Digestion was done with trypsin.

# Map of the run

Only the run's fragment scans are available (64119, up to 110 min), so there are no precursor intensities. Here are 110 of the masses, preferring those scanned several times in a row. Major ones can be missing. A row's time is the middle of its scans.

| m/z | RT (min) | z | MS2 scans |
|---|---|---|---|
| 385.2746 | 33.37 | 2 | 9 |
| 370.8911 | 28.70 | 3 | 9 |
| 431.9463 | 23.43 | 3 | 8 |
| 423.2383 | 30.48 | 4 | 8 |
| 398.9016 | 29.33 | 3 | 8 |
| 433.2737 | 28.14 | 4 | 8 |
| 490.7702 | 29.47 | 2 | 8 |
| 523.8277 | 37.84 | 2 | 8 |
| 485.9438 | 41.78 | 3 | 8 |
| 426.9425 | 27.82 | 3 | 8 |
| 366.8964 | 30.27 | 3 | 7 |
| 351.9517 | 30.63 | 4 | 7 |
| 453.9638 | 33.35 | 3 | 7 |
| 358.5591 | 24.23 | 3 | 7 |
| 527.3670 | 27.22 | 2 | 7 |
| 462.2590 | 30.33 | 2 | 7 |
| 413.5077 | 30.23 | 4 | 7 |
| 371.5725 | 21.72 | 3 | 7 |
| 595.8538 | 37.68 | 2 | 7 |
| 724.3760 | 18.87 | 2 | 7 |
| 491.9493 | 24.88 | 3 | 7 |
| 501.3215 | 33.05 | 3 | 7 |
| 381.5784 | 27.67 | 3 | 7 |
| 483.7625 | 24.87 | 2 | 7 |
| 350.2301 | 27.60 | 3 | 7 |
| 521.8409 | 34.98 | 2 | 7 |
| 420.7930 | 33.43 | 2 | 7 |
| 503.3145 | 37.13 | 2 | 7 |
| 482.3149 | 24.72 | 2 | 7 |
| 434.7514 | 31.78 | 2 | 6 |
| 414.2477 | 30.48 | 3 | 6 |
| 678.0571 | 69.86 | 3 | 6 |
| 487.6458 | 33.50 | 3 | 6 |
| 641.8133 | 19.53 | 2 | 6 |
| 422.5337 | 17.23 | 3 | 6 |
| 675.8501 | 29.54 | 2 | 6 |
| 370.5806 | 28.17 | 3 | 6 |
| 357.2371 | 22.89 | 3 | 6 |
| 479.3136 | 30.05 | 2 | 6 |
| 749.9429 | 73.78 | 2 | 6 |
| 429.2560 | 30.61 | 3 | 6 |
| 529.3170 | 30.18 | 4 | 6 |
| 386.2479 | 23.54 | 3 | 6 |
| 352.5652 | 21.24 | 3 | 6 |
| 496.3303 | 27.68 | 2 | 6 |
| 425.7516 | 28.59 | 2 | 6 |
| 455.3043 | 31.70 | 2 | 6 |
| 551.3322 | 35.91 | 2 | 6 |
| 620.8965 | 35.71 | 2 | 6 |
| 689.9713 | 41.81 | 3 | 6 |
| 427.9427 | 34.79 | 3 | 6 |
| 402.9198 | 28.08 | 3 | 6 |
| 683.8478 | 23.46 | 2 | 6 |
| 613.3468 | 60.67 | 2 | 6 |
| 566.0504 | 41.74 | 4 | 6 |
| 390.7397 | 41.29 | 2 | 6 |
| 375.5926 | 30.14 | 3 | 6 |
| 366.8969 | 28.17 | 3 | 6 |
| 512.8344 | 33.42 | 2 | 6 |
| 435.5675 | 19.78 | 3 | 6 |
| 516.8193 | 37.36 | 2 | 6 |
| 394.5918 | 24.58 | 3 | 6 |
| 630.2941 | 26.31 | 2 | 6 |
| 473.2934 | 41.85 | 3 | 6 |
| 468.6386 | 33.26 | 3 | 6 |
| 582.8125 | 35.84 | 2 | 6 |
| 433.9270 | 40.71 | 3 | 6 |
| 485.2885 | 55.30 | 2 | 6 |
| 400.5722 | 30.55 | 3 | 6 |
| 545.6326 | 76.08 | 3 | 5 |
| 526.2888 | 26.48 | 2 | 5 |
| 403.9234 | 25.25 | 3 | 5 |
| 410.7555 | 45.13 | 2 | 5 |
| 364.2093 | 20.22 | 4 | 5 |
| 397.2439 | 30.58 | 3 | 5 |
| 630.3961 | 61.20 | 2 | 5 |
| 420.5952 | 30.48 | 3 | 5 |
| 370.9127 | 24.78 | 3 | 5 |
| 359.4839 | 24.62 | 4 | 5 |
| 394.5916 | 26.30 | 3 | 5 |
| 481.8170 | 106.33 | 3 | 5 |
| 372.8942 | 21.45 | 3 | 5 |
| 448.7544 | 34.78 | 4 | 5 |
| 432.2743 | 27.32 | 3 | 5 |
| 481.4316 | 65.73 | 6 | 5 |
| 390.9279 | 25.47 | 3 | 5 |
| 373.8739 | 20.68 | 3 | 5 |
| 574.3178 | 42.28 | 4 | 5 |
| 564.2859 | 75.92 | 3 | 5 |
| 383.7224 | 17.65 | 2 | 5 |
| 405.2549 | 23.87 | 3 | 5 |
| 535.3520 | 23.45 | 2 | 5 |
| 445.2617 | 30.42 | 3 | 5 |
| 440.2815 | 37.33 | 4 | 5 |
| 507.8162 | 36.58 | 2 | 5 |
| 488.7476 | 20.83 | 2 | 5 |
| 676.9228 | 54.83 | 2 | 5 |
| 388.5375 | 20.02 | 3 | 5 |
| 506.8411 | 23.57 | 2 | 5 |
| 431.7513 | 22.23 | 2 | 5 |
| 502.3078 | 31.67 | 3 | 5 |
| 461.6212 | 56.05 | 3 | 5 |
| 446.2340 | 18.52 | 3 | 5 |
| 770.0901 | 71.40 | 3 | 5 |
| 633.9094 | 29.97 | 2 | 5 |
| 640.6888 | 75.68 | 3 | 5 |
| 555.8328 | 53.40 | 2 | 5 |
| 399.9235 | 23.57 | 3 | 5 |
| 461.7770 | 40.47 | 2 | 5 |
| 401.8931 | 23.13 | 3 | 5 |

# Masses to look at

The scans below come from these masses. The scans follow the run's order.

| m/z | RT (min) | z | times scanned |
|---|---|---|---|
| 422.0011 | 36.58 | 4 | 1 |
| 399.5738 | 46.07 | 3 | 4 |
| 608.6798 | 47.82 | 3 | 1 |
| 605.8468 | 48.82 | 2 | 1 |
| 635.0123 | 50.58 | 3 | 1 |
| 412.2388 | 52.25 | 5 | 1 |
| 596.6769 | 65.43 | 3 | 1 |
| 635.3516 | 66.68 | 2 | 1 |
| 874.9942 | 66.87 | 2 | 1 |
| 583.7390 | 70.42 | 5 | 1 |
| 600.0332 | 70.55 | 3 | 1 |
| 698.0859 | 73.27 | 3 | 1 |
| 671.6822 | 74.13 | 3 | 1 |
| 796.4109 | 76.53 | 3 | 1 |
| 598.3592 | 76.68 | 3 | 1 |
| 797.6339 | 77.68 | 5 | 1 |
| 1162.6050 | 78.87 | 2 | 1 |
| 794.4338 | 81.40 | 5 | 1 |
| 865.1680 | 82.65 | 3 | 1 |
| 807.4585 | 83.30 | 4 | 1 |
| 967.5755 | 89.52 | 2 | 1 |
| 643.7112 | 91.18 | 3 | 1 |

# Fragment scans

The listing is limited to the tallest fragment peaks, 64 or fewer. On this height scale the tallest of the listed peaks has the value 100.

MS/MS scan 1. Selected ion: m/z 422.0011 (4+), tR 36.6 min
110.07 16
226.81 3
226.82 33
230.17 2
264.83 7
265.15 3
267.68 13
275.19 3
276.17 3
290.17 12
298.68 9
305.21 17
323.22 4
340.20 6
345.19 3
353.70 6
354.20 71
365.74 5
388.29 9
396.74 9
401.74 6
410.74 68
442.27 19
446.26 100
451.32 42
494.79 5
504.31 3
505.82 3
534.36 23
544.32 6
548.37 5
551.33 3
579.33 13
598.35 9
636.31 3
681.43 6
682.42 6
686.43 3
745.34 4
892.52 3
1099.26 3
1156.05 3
Peptide call: [+304.2071]-HHQLAPVM[+15.9949]K[+304.2071]
Posterior probability: 99%
Fragment annotation:
  110.07 immonium H
  290.17 b2++
  305.21 tag ion
  345.19 b3-H2O++
  354.20 b3++
  401.74 b4-H2O++
  410.74 b4++
  442.27 b1+
  446.26 b5++
  451.32 y1+
  494.79 b6++
  534.36 y2-CH4SO+
  544.32 b7++
  551.33 a2+
  579.33 b2+
  598.35 y2+

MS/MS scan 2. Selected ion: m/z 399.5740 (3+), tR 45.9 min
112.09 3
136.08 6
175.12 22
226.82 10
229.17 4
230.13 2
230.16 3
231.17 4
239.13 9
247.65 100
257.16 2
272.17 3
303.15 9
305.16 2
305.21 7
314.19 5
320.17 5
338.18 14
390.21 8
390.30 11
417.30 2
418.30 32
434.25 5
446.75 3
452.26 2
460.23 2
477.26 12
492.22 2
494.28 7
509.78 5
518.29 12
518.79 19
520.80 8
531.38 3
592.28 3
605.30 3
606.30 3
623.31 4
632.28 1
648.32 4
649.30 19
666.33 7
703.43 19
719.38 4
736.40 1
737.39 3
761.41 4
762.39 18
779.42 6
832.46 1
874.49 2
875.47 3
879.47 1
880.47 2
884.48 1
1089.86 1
Peptide call: [+304.2071]-IIGDYRR
Posterior probability: 99%
Fragment annotation:
  112.09 immonium R-NH3
  136.08 immonium Y
  175.12 y1+
  239.13 y3-NH3++
  247.65 y3++
  305.16 y4++
  305.21 tag ion
  314.19 y2-NH3+
  320.17 YR internal
  390.21 y6++
  390.30 a1+
  418.30 b1+
  477.26 y3-NH3+
  492.22 GDYR internal
  494.28 y3+
  531.38 b2+
  592.28 y4-NH3+
  648.32 y5-H2O+
  649.30 y5-NH3+
  666.33 y5+
  703.43 b4+
  761.41 y6-H2O+
  762.39 y6-NH3+
  779.42 y6+

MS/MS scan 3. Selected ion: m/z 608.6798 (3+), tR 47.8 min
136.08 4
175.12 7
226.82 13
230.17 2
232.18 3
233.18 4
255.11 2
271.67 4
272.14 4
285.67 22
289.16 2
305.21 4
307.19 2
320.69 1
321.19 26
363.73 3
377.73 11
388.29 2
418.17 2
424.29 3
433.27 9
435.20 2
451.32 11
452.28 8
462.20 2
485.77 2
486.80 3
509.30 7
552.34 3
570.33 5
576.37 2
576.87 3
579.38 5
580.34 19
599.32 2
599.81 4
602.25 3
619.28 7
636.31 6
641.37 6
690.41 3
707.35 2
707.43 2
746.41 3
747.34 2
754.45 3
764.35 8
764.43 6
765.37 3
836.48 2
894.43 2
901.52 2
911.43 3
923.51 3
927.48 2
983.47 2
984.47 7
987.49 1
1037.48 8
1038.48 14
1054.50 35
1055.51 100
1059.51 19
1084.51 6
Peptide call: [+304.2071]-QHALFSEQQK[+304.2071]
Posterior probability: 99%
Fragment annotation:
  285.67 b2++
  305.21 tag ion
  321.19 b3++
  377.73 b4++
  433.27 b1+
  451.32 y1+
  485.77 b6-H2O++
  570.33 b2+
  579.38 y2+
  641.37 b3+
  690.41 y3-NH3+
  707.43 y3+
  754.45 b4+
  836.48 y4+
  901.52 b5+
  923.51 y5+
Probably mixed in: [+304.2071]-FGAPSYNR, 2+, precursor 608.33. Ions: y1+ 175.12, y2+ 289.16, b2+ 509.30, b3+ 580.34, y5+ 636.31, y6+ 707.35, b5+ 764.43, b6+ 927.48

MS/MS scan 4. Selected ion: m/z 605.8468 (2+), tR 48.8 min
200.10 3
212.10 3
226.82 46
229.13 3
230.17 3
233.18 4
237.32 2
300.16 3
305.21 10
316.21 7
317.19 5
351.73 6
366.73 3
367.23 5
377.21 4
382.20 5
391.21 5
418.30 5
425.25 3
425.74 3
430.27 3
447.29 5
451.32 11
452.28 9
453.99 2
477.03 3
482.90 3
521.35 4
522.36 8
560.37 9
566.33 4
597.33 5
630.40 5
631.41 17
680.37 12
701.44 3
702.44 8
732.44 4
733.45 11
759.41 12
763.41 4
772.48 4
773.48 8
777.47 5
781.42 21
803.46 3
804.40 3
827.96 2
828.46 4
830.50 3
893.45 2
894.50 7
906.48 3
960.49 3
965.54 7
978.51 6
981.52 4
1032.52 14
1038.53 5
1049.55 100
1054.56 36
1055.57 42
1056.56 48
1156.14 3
Peptide call: [+304.2071]-FGGNTIAAR
Posterior probability: 99%
Fragment annotation:
  229.13 y2-NH3+
  300.16 y3-NH3+
  305.21 tag ion
  317.19 y3+
  430.27 y4+
  452.28 b1+
  566.33 b3+
  597.33 precursor-NH3++
  680.37 b4+
  759.41 y8+
  763.41 b5-H2O+
  781.42 b5+
  894.50 b6+
  965.54 b7+

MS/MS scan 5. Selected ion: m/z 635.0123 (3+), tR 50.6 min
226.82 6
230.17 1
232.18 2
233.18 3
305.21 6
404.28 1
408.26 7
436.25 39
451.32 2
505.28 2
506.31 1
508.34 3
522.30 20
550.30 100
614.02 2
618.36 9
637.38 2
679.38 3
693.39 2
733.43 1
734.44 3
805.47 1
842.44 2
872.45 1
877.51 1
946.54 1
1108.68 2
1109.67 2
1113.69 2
Peptide call: [+304.2071]-MSGVYVTSHEGK[+304.2071]
Posterior probability: 99%
Fragment annotation:
  305.21 tag ion
  408.26 a1+
  436.25 b1+
  451.32 y1+
  505.28 b2-H2O+
  508.34 y2+
  637.38 y3+
  679.38 b4+
  842.44 b5+

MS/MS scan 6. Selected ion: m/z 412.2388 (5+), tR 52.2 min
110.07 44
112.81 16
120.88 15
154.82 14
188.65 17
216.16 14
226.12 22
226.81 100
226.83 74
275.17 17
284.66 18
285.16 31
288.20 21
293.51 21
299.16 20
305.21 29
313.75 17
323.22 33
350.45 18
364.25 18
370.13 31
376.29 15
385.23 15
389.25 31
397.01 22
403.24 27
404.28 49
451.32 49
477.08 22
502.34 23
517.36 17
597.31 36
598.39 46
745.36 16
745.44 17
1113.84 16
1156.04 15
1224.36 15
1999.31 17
Peptide call: no reliable match

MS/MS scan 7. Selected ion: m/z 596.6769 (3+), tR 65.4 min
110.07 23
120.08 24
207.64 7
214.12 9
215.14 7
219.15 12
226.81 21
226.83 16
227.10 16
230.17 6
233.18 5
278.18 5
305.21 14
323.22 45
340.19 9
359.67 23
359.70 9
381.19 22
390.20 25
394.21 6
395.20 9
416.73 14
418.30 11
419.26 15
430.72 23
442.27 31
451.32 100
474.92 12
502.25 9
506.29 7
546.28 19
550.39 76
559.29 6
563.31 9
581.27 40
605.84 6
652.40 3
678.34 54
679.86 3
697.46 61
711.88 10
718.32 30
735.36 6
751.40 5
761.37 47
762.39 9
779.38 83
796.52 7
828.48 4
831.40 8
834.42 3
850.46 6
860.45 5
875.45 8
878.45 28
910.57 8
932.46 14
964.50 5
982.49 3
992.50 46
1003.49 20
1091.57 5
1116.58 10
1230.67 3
Peptide call: [+304.2071]-NSGDTVNVFVK[+304.2071]
Posterior probability: 99%
Fragment annotation:
  120.08 immonium F
  214.12 VN internal
  305.21 tag ion
  419.26 b1+
  451.32 y1+
  506.29 b2+
  546.28 b3-NH3+
  550.39 y2+
  563.31 b3+
  678.34 b4+
  697.46 y3+
  751.40 a5+
  761.37 b5-H2O+
  779.38 b5+
  796.52 y4+
  850.46 a6+
  860.45 b6-H2O+
  878.45 b6+
  910.57 y5+
  964.50 a7+
  992.50 b7+
  1091.57 b8+

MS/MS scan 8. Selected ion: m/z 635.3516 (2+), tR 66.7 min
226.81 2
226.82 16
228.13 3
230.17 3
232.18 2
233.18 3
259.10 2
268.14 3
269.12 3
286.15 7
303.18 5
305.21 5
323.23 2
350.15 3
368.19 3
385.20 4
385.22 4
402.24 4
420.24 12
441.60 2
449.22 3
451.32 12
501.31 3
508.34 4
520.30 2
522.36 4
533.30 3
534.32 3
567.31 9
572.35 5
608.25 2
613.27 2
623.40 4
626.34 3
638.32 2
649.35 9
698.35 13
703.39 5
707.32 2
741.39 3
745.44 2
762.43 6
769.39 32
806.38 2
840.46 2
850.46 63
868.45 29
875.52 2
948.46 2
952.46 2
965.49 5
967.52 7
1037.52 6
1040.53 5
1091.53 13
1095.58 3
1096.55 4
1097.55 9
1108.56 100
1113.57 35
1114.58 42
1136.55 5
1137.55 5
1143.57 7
Peptide call: [+304.2071]-DFMAVVQR
Posterior probability: 99%
Fragment annotation:
  286.15 y2-NH3+
  303.18 y2+
  305.21 tag ion
  350.15 FMA internal
  385.22 y3-NH3+
  402.24 y3+
  420.24 b1+
  449.22 FMAV internal
  501.31 y4+
  567.31 b2+
  572.35 y5+
  626.34 precursor-H2O++
  698.35 b3+
  703.39 y6+
  741.39 a4+
  769.39 b4+
  840.46 a5+
  850.46 y7+
  868.45 b5+
  967.52 b6+
  1095.58 b7+

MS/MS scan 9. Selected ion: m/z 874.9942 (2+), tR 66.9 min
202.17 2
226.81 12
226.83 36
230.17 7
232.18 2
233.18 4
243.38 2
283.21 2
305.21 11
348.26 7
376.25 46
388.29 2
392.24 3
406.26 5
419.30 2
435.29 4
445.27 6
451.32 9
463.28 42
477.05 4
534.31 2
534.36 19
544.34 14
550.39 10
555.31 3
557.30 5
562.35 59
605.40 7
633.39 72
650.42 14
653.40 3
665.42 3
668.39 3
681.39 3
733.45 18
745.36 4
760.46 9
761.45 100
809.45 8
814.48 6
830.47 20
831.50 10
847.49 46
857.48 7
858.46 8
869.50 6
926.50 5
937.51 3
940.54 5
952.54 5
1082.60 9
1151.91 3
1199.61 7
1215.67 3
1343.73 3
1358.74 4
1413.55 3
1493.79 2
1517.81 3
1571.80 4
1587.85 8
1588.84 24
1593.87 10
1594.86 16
Peptide call: [+304.2071]-TQFQAGFDVK[+304.2071]
Posterior probability: 90%
Fragment annotation:
  305.21 tag ion
  406.26 b1+
  451.32 y1+
  534.31 b2+
  550.39 y2+
  653.40 a3+
  665.42 y3+
  681.39 b3+
  809.45 b4+
  869.50 y5+
  937.51 b6+
  940.54 y6+
  1199.61 b8+
  1215.67 y8+
  1343.73 y9+

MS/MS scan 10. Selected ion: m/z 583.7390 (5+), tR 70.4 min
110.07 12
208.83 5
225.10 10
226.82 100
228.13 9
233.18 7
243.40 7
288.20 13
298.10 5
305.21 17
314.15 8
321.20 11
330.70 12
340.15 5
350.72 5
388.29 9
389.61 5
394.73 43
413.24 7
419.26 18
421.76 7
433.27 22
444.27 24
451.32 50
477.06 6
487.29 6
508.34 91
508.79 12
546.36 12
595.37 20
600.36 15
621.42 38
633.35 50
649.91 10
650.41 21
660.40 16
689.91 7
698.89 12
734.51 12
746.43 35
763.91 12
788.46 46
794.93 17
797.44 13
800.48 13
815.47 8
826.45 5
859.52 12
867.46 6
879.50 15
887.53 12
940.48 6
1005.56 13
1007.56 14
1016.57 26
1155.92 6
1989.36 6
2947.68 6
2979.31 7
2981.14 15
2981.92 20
Peptide call: [+304.2071]-NVDIILNAQTTEVK[+304.2071]GDGSK[+304.2071]
Posterior probability: 98%
Fragment annotation:
  305.21 tag ion
  314.15 NAQ internal
  419.26 b1+
  451.32 y1+
  595.37 y3+
  600.36 y6++
  633.35 b3+
  649.91 y7++
  746.43 b4+
  815.47 y10++
  859.52 b5+
  879.50 y11++
Probably mixed in: [+304.2071]-QLNQVEILGK[+304.2071], 3+, precursor 584.03. Ions: y2+ 508.34, b2+ 546.36, y3+ 621.42, b3+ 660.40, y4+ 734.51, b4+ 788.46, b5+ 887.53, b6+ 1016.57

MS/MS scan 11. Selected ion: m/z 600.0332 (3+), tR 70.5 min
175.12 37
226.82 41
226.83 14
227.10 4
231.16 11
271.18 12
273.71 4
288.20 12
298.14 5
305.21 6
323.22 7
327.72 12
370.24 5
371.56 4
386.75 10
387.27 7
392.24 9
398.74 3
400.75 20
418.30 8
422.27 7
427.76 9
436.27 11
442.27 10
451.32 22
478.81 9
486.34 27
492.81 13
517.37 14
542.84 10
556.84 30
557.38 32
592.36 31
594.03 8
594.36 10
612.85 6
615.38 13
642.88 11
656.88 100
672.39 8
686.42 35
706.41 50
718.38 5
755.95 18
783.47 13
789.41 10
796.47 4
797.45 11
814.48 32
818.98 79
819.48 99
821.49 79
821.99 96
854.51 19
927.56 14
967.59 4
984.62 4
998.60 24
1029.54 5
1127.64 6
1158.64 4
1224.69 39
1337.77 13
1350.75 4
Peptide call: [+304.2071]-RLPEALQAEVVLR
Posterior probability: 99%
Fragment annotation:
  175.12 y1+
  227.10 PE internal
  231.16 b1++
  271.18 y2-NH3+
  288.20 y2+
  298.14 PEA internal
  305.21 tag ion
  327.72 b3-NH3++
  370.24 y3-NH3+
  387.27 y3+
  392.24 b4-NH3++
  398.74 y7-H2O++
  400.75 b4++
  427.76 b5-NH3++
  436.27 b5++
  486.34 y4+
  492.81 b6++
  556.84 b7++
  557.38 b2-NH3+
  592.36 b8++
  594.03 precursor-H2O+++
  594.36 precursor-NH3+++
  612.85 y11++
  615.38 y5+
  656.88 b9++
  686.42 y6+
  706.41 b10++
  755.95 b11++
  783.47 b4-NH3+
  796.47 y7-H2O+
  797.45 y7-NH3+
  814.48 y7+
  854.51 b5-NH3+
  927.56 y8+
  967.59 b6-NH3+
  984.62 b6+
  998.60 y9+
  1127.64 y10+
  1224.69 y11+
  1337.77 y12+

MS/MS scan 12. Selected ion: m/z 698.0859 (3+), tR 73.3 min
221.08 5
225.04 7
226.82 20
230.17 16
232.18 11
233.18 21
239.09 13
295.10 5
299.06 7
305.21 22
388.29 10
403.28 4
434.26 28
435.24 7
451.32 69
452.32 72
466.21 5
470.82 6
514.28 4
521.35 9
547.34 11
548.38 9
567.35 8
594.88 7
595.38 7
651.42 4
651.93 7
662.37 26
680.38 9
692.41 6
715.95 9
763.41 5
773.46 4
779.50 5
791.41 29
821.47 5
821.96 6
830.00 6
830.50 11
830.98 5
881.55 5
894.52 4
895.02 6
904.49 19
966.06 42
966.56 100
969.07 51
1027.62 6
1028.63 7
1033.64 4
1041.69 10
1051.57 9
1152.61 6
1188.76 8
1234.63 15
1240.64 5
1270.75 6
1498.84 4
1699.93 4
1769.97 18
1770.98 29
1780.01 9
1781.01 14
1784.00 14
Peptide call: [+304.2071]-EIDEIFTGK[+304.2071]K[+304.2071]
Posterior probability: 99%
Fragment annotation:
  305.21 tag ion
  434.26 b1+
  451.32 y1+
  470.82 y3++
  521.35 y4++
  547.34 b2+
  594.88 y5++
  595.38 y5++ isotope
  651.42 y6++
  662.37 b3+
  692.41 precursor-NH3+++
  715.95 y7++
  763.41 a4+
  773.46 y8++
  791.41 b4+
  821.47 b9++
  821.96 b9++ isotope
  830.00 y9++
  830.50 y9++ isotope
  904.49 b5+
  1041.69 y4+
  1051.57 b6+
  1152.61 b7+
  1188.76 y5+

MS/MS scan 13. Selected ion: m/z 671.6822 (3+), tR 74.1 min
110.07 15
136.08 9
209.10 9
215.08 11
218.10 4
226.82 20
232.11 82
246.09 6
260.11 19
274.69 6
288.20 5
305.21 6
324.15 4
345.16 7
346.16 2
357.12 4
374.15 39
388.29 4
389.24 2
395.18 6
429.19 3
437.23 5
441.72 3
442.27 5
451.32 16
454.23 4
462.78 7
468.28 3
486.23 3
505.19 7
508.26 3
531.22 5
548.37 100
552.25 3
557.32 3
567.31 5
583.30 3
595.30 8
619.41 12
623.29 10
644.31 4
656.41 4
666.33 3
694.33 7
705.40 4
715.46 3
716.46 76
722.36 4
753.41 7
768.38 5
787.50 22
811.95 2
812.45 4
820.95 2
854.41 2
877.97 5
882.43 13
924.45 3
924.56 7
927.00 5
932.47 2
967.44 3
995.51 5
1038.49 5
Peptide call: C[+57.0215]VNMVADLWHAPAPK[+304.2071]
Posterior probability: 99%
Fragment annotation:
  110.07 immonium H
  209.10 HA internal
  218.10 NM-CO internal
  232.11 a2+
  246.09 NM internal
  260.11 b2+
  274.69 y2++
  305.21 tag ion
  324.15 WH internal
  345.16 VNM internal
  346.16 a3+
  357.12 b3-NH3+
  374.15 b3+
  395.18 WHA internal
  437.23 LWH internal
  451.32 y1+
  462.78 y6++
  486.23 ADLW internal
  505.19 b4+
  508.26 LWHA internal
  548.37 y2+
  552.25 DLWH internal
  619.41 y3+
  716.46 y4+
  787.50 y5+
  924.56 y6+
  927.00 y14++

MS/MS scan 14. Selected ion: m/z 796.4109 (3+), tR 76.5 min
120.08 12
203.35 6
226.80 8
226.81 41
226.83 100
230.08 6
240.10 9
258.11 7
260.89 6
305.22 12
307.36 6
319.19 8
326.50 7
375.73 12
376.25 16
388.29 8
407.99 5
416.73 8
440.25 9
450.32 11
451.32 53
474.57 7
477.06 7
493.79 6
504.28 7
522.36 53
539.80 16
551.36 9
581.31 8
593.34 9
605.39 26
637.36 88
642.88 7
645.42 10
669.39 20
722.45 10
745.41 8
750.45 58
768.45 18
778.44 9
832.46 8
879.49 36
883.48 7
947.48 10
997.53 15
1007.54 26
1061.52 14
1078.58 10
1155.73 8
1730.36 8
Peptide call: [+304.2071]-AFNIEQATFNDYM[+15.9949]AK[+304.2071]
Posterior probability: 99%
Fragment annotation:
  120.08 immonium F
  230.08 ND internal
  240.10 EQ-H2O internal
  258.11 EQ internal
  305.22 tag ion
  376.25 b1+
  416.73 y4++
  451.32 y1+
  522.36 y2+
  605.39 y3-CH4SO+
  637.36 b3+
  669.39 y3+
  722.45 a4+
  750.45 b4+
  832.46 y4+
  879.49 b5+
  947.48 y5+
  997.53 y6-CH4SO+
  1007.54 b6+
  1061.52 y6+
  1078.58 b7+

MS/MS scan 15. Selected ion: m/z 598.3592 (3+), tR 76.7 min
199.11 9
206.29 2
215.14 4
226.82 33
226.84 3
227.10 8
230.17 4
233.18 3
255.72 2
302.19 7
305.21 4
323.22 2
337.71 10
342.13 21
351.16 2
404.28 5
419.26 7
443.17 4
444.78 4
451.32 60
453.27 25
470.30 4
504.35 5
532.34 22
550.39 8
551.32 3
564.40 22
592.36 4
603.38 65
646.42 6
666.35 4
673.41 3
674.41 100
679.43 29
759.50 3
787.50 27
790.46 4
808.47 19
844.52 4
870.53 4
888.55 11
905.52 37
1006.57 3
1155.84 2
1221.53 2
Peptide call: [+304.2071]-GGLAALTPEDLK[+304.2071]
Posterior probability: 99%
Fragment annotation:
  199.11 TP internal
  215.14 LT internal
  227.10 PE internal
  305.21 tag ion
  342.13 PED internal
  419.26 b2+
  443.17 TPED internal
  451.32 y1+
  453.27 y5++
  504.35 a3+
  532.34 b3+
  564.40 y2+
  592.36 precursor-H2O+++
  603.38 b4+
  646.42 a5+
  674.41 b5+
  679.43 y3+
  787.50 b6+
  790.46 y4-H2O+
  808.47 y4+
  870.53 b7-H2O+
  888.55 b7+
  905.52 y5+
  1006.57 y6+

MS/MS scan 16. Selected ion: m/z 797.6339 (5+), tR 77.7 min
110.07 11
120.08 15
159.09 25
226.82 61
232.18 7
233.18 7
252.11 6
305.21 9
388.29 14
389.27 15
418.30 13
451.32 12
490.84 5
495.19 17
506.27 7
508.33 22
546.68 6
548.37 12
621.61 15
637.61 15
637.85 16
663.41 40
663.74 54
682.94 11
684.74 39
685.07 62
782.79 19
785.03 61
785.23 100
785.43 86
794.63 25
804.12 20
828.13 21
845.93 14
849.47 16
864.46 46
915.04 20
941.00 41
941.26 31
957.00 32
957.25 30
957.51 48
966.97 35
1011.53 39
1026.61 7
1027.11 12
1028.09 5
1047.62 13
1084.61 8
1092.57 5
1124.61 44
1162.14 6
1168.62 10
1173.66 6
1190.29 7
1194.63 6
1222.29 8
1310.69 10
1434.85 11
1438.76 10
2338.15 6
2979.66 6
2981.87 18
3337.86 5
Peptide call: [+304.2071]-ITESEFLWQHNQDPM[+15.9949]AVDK[+304.2071]LAEGIRK[+304.2071]
Posterior probability: 90%
Fragment annotation:
  110.07 immonium H
  120.08 immonium F
  159.09 immonium W
  305.21 tag ion
  389.27 y4++
  418.30 b1+
  451.32 y1+
  495.19 HNQD internal
  508.33 y8+++
  546.68 y9+++
  684.74 y13+++
  685.07 y13+++ isotope
  849.47 y17+++
  864.46 b5+
  966.97 b13++
  1011.53 b6+
  1026.61 y13++
  1027.11 y13++ isotope
  1124.61 b7+
  1310.69 b8+
  1438.76 b9+

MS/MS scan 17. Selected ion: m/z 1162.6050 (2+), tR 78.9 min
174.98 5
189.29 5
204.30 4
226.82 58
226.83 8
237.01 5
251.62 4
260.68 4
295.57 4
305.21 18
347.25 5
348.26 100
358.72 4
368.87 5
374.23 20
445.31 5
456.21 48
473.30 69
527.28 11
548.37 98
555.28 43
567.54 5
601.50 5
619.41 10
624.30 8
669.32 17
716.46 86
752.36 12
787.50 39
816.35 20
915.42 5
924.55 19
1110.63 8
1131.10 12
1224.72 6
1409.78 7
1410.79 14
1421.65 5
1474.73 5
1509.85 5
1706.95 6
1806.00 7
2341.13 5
Relative to scan 13, the neutral mass is about 311.17 Da heavier. Recurring here: scan 13's y2+, y3+, y4+, y5+ and y6+. Moved by the same mass: scan 13's b4+ to 816.35.
Peptide call: [+304.2071]-C[+47.9847]VNM[+15.9949]VADLWHAPAPK[+304.2071]
Posterior probability: 90%
Fragment annotation:
  305.21 tag ion
  456.21 b1+
  527.28 a2+
  548.37 y2+
  555.28 b2+
  619.41 y3+
  669.32 b3+
  716.46 y4+
  752.36 b4-CH4SO+
  787.50 y5+
  816.35 b4+
  915.42 b5+
  924.55 y6+
  1110.63 y7+
  1409.78 y10+

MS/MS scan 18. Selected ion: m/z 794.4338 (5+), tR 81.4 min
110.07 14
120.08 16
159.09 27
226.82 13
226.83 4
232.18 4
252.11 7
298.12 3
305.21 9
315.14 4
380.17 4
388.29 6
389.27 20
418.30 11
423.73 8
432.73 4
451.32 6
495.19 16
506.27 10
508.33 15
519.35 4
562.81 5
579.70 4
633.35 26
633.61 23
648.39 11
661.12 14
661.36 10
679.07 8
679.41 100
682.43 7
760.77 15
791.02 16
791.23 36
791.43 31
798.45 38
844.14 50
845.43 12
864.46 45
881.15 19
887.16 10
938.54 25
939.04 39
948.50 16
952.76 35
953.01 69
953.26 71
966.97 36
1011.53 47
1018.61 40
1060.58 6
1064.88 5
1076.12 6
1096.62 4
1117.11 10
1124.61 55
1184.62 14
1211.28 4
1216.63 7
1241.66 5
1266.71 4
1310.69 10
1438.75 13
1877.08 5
Relative to scan 16, the neutral mass is about 16.00 Da lighter. The peaks in common include that scan's b6+, b7+, b8+, b9+, b13++, y1+, y4++ and y8+++. Shifted by that mass, divided by the ion's charge: scan 16's y13++ to 1018.61, y13+++ to 679.41, y17+++ to 844.14.
Peptide call: [+304.2071]-ITESEFLWQHNQDPMAVDK[+304.2071]LAEGIRK[+304.2071]
Posterior probability: 99%
Fragment annotation:
  110.07 immonium H
  120.08 immonium F
  159.09 immonium W
  252.11 HN internal
  305.21 tag ion
  315.14 WQ internal
  380.17 QHN internal
  389.27 y4++
  418.30 b1+
  451.32 y1+
  495.19 HNQD internal
  508.33 y8+++
  519.35 b2+
  579.70 y10+++
  648.39 b3+
  679.41 y13+++
  791.02 precursor-NH3^5
  791.23 precursor-NH3^5 isotope
  791.43 precursor-NH3^5 2nd isotope
  798.45 y16+++
  844.14 y17+++
  845.43 b11++
  864.46 b5+
  966.97 b13++
  1011.53 b6+
  1018.61 y13++
  1076.12 y14++
  1096.62 a7+
  1124.61 b7+
  1310.69 b8+
  1438.75 b9+

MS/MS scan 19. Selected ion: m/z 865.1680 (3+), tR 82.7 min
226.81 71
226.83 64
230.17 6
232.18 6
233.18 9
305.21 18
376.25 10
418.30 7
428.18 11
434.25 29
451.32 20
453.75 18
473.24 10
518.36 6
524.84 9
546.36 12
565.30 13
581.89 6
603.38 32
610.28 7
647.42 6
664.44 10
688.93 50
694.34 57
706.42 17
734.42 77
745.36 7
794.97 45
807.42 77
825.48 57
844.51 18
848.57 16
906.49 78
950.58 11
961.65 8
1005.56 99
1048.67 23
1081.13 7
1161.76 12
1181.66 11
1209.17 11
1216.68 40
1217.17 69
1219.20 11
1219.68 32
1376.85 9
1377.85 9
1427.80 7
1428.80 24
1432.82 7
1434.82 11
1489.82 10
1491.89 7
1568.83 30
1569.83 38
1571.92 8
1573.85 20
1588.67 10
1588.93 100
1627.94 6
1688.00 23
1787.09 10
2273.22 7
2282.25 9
Peptide call: [+304.2071]-EMEIVVPDSQLSLAIGK[+304.2071]R
Posterior probability: 99%
Fragment annotation:
  305.21 tag ion
  428.18 PDSQ internal
  434.25 b1+
  473.24 MEIV internal
  524.84 y7++
  565.30 b2+
  647.42 y3-NH3+
  664.44 y3+
  688.93 y10++
  694.34 b3+
  794.97 y12++
  807.42 b4+
  844.51 y13++
  848.57 y5+
  906.49 b5+
  950.58 y15++
  961.65 y6+
  1005.56 b6+
  1048.67 y7+
  1161.76 y8+
  1376.85 y10+
  1377.85 y10+ isotope
  1491.89 y11+
  1571.92 y12-NH3+
  1588.93 y12+
  1688.00 y13+

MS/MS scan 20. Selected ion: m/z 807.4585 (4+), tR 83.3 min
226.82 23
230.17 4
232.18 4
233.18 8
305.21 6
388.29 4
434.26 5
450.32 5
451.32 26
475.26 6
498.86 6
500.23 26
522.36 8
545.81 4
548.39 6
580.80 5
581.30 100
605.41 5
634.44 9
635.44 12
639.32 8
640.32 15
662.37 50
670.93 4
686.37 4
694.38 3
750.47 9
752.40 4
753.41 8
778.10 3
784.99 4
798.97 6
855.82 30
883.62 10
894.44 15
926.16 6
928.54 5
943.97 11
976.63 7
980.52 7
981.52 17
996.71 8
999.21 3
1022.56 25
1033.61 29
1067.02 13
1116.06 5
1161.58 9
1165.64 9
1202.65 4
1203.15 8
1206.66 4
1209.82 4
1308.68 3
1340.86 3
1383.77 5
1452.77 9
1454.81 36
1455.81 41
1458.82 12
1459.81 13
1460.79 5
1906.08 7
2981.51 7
Peptide call: [+304.2071]-EIDMRPDPITADEVMNVIK[+304.2071]K[+304.2071]
Posterior probability: 99%
Fragment annotation:
  305.21 tag ion
  434.26 b1+
  451.32 y1+
  475.26 b5++
  498.86 y3++
  500.23 DMRP internal
  548.39 y4++
  581.30 b7++
  605.41 y5++
  662.37 b3+
  670.93 y6++
  686.37 b9++
  784.99 y8++
  855.82 y17+++
  883.62 y2+
  894.44 b13++
  926.16 b19+++
  928.54 y11++
  943.97 b14++
  996.71 y3+
  1033.61 y13++
  1116.06 b17++
  1161.58 b7+
  1209.82 y5+
  1340.86 y6+

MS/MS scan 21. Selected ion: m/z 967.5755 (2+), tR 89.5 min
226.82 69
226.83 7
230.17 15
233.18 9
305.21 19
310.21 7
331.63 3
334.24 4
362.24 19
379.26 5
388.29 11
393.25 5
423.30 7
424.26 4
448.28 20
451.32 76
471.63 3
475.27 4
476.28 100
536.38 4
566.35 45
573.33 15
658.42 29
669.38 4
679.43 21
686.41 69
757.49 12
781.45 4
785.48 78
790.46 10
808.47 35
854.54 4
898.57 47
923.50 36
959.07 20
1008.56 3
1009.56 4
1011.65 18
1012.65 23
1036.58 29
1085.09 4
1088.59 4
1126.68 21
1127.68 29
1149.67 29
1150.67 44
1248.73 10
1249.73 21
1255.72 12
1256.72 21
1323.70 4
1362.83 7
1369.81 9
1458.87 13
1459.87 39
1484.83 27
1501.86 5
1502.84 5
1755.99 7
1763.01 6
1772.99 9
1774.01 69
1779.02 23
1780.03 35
Peptide call: [+304.2071]-GNPLVLLDEIDK[+304.2071]
Posterior probability: 99%
Fragment annotation:
  305.21 tag ion
  310.21 PLV internal
  334.24 a1+
  362.24 b1+
  423.30 PLVL internal
  424.26 NPLV internal
  448.28 a2+
  451.32 y1+
  476.28 b2+
  536.38 PLVLL internal
  566.35 y2+
  573.33 b3+
  658.42 a4+
  669.38 b4-NH3+
  679.43 y3+
  686.41 b4+
  757.49 a5+
  785.48 b5+
  790.46 y4-H2O+
  808.47 y4+
  898.57 b6+
  923.50 y5+
  1011.65 b7+
  1036.58 y6+
  1126.68 b8+
  1127.68 b8+ isotope
  1149.67 y7+
  1248.73 y8+
  1255.72 b9+
  1458.87 y10+

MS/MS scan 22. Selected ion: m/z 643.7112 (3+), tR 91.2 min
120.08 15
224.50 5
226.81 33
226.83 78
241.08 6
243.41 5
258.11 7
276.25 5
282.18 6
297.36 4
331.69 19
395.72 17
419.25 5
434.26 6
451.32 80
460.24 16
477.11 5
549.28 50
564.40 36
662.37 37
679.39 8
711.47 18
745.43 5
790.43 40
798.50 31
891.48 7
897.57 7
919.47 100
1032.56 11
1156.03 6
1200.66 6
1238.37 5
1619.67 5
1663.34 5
Peptide call: [+304.2071]-EDLQEIVSFLK[+304.2071]
Posterior probability: 99%
Fragment annotation:
  120.08 immonium F
  258.11 QE internal
  434.26 b1+
  451.32 y1+
  549.28 b2+
  564.40 y2+
  662.37 b3+
  711.47 y3+
  790.43 b4+
  798.50 y4+
  891.48 a5+
  897.57 y5+
  919.47 b5+
  1032.56 b6+
  1200.66 b8-H2O+

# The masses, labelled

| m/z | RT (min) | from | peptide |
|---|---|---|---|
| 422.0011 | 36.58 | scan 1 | [+304.2071]-HHQLAPVM[+15.9949]K[+304.2071] |
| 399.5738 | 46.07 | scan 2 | [+304.2071]-IIGDYRR |
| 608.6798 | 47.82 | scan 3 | [+304.2071]-QHALFSEQQK[+304.2071] |
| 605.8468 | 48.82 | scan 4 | [+304.2071]-FGGNTIAAR |
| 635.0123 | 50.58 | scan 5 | [+304.2071]-MSGVYVTSHEGK[+304.2071] |
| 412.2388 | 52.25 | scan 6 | not assigned |
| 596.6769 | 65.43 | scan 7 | [+304.2071]-NSGDTVNVFVK[+304.2071] |
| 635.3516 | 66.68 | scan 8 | [+304.2071]-DFMAVVQR |
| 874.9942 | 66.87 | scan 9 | [+304.2071]-TQFQAGFDVK[+304.2071] |
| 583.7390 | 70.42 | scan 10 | [+304.2071]-NVDIILNAQTTEVK[+304.2071]GDGSK[+304.2071] |
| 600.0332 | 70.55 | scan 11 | [+304.2071]-RLPEALQAEVVLR |
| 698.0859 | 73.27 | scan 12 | [+304.2071]-EIDEIFTGK[+304.2071]K[+304.2071] |
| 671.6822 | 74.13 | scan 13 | C[+57.0215]VNMVADLWHAPAPK[+304.2071] |
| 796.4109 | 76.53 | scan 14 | [+304.2071]-AFNIEQATFNDYM[+15.9949]AK[+304.2071] |
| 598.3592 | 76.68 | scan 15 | [+304.2071]-GGLAALTPEDLK[+304.2071] |
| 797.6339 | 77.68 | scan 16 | [+304.2071]-ITESEFLWQHNQDPM[+15.9949]AVDK[+304.2071]LAEGIRK[+304.2071] |
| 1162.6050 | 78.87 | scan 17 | [+304.2071]-C[+47.9847]VNM[+15.9949]VADLWHAPAPK[+304.2071] |
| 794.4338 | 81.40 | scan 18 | [+304.2071]-ITESEFLWQHNQDPMAVDK[+304.2071]LAEGIRK[+304.2071] |
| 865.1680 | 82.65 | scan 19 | [+304.2071]-EMEIVVPDSQLSLAIGK[+304.2071]R |
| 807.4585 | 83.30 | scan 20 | [+304.2071]-EIDMRPDPITADEVMNVIK[+304.2071]K[+304.2071] |
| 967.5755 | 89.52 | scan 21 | [+304.2071]-GNPLVLLDEIDK[+304.2071] |
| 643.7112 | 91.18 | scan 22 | [+304.2071]-EDLQEIVSFLK[+304.2071] |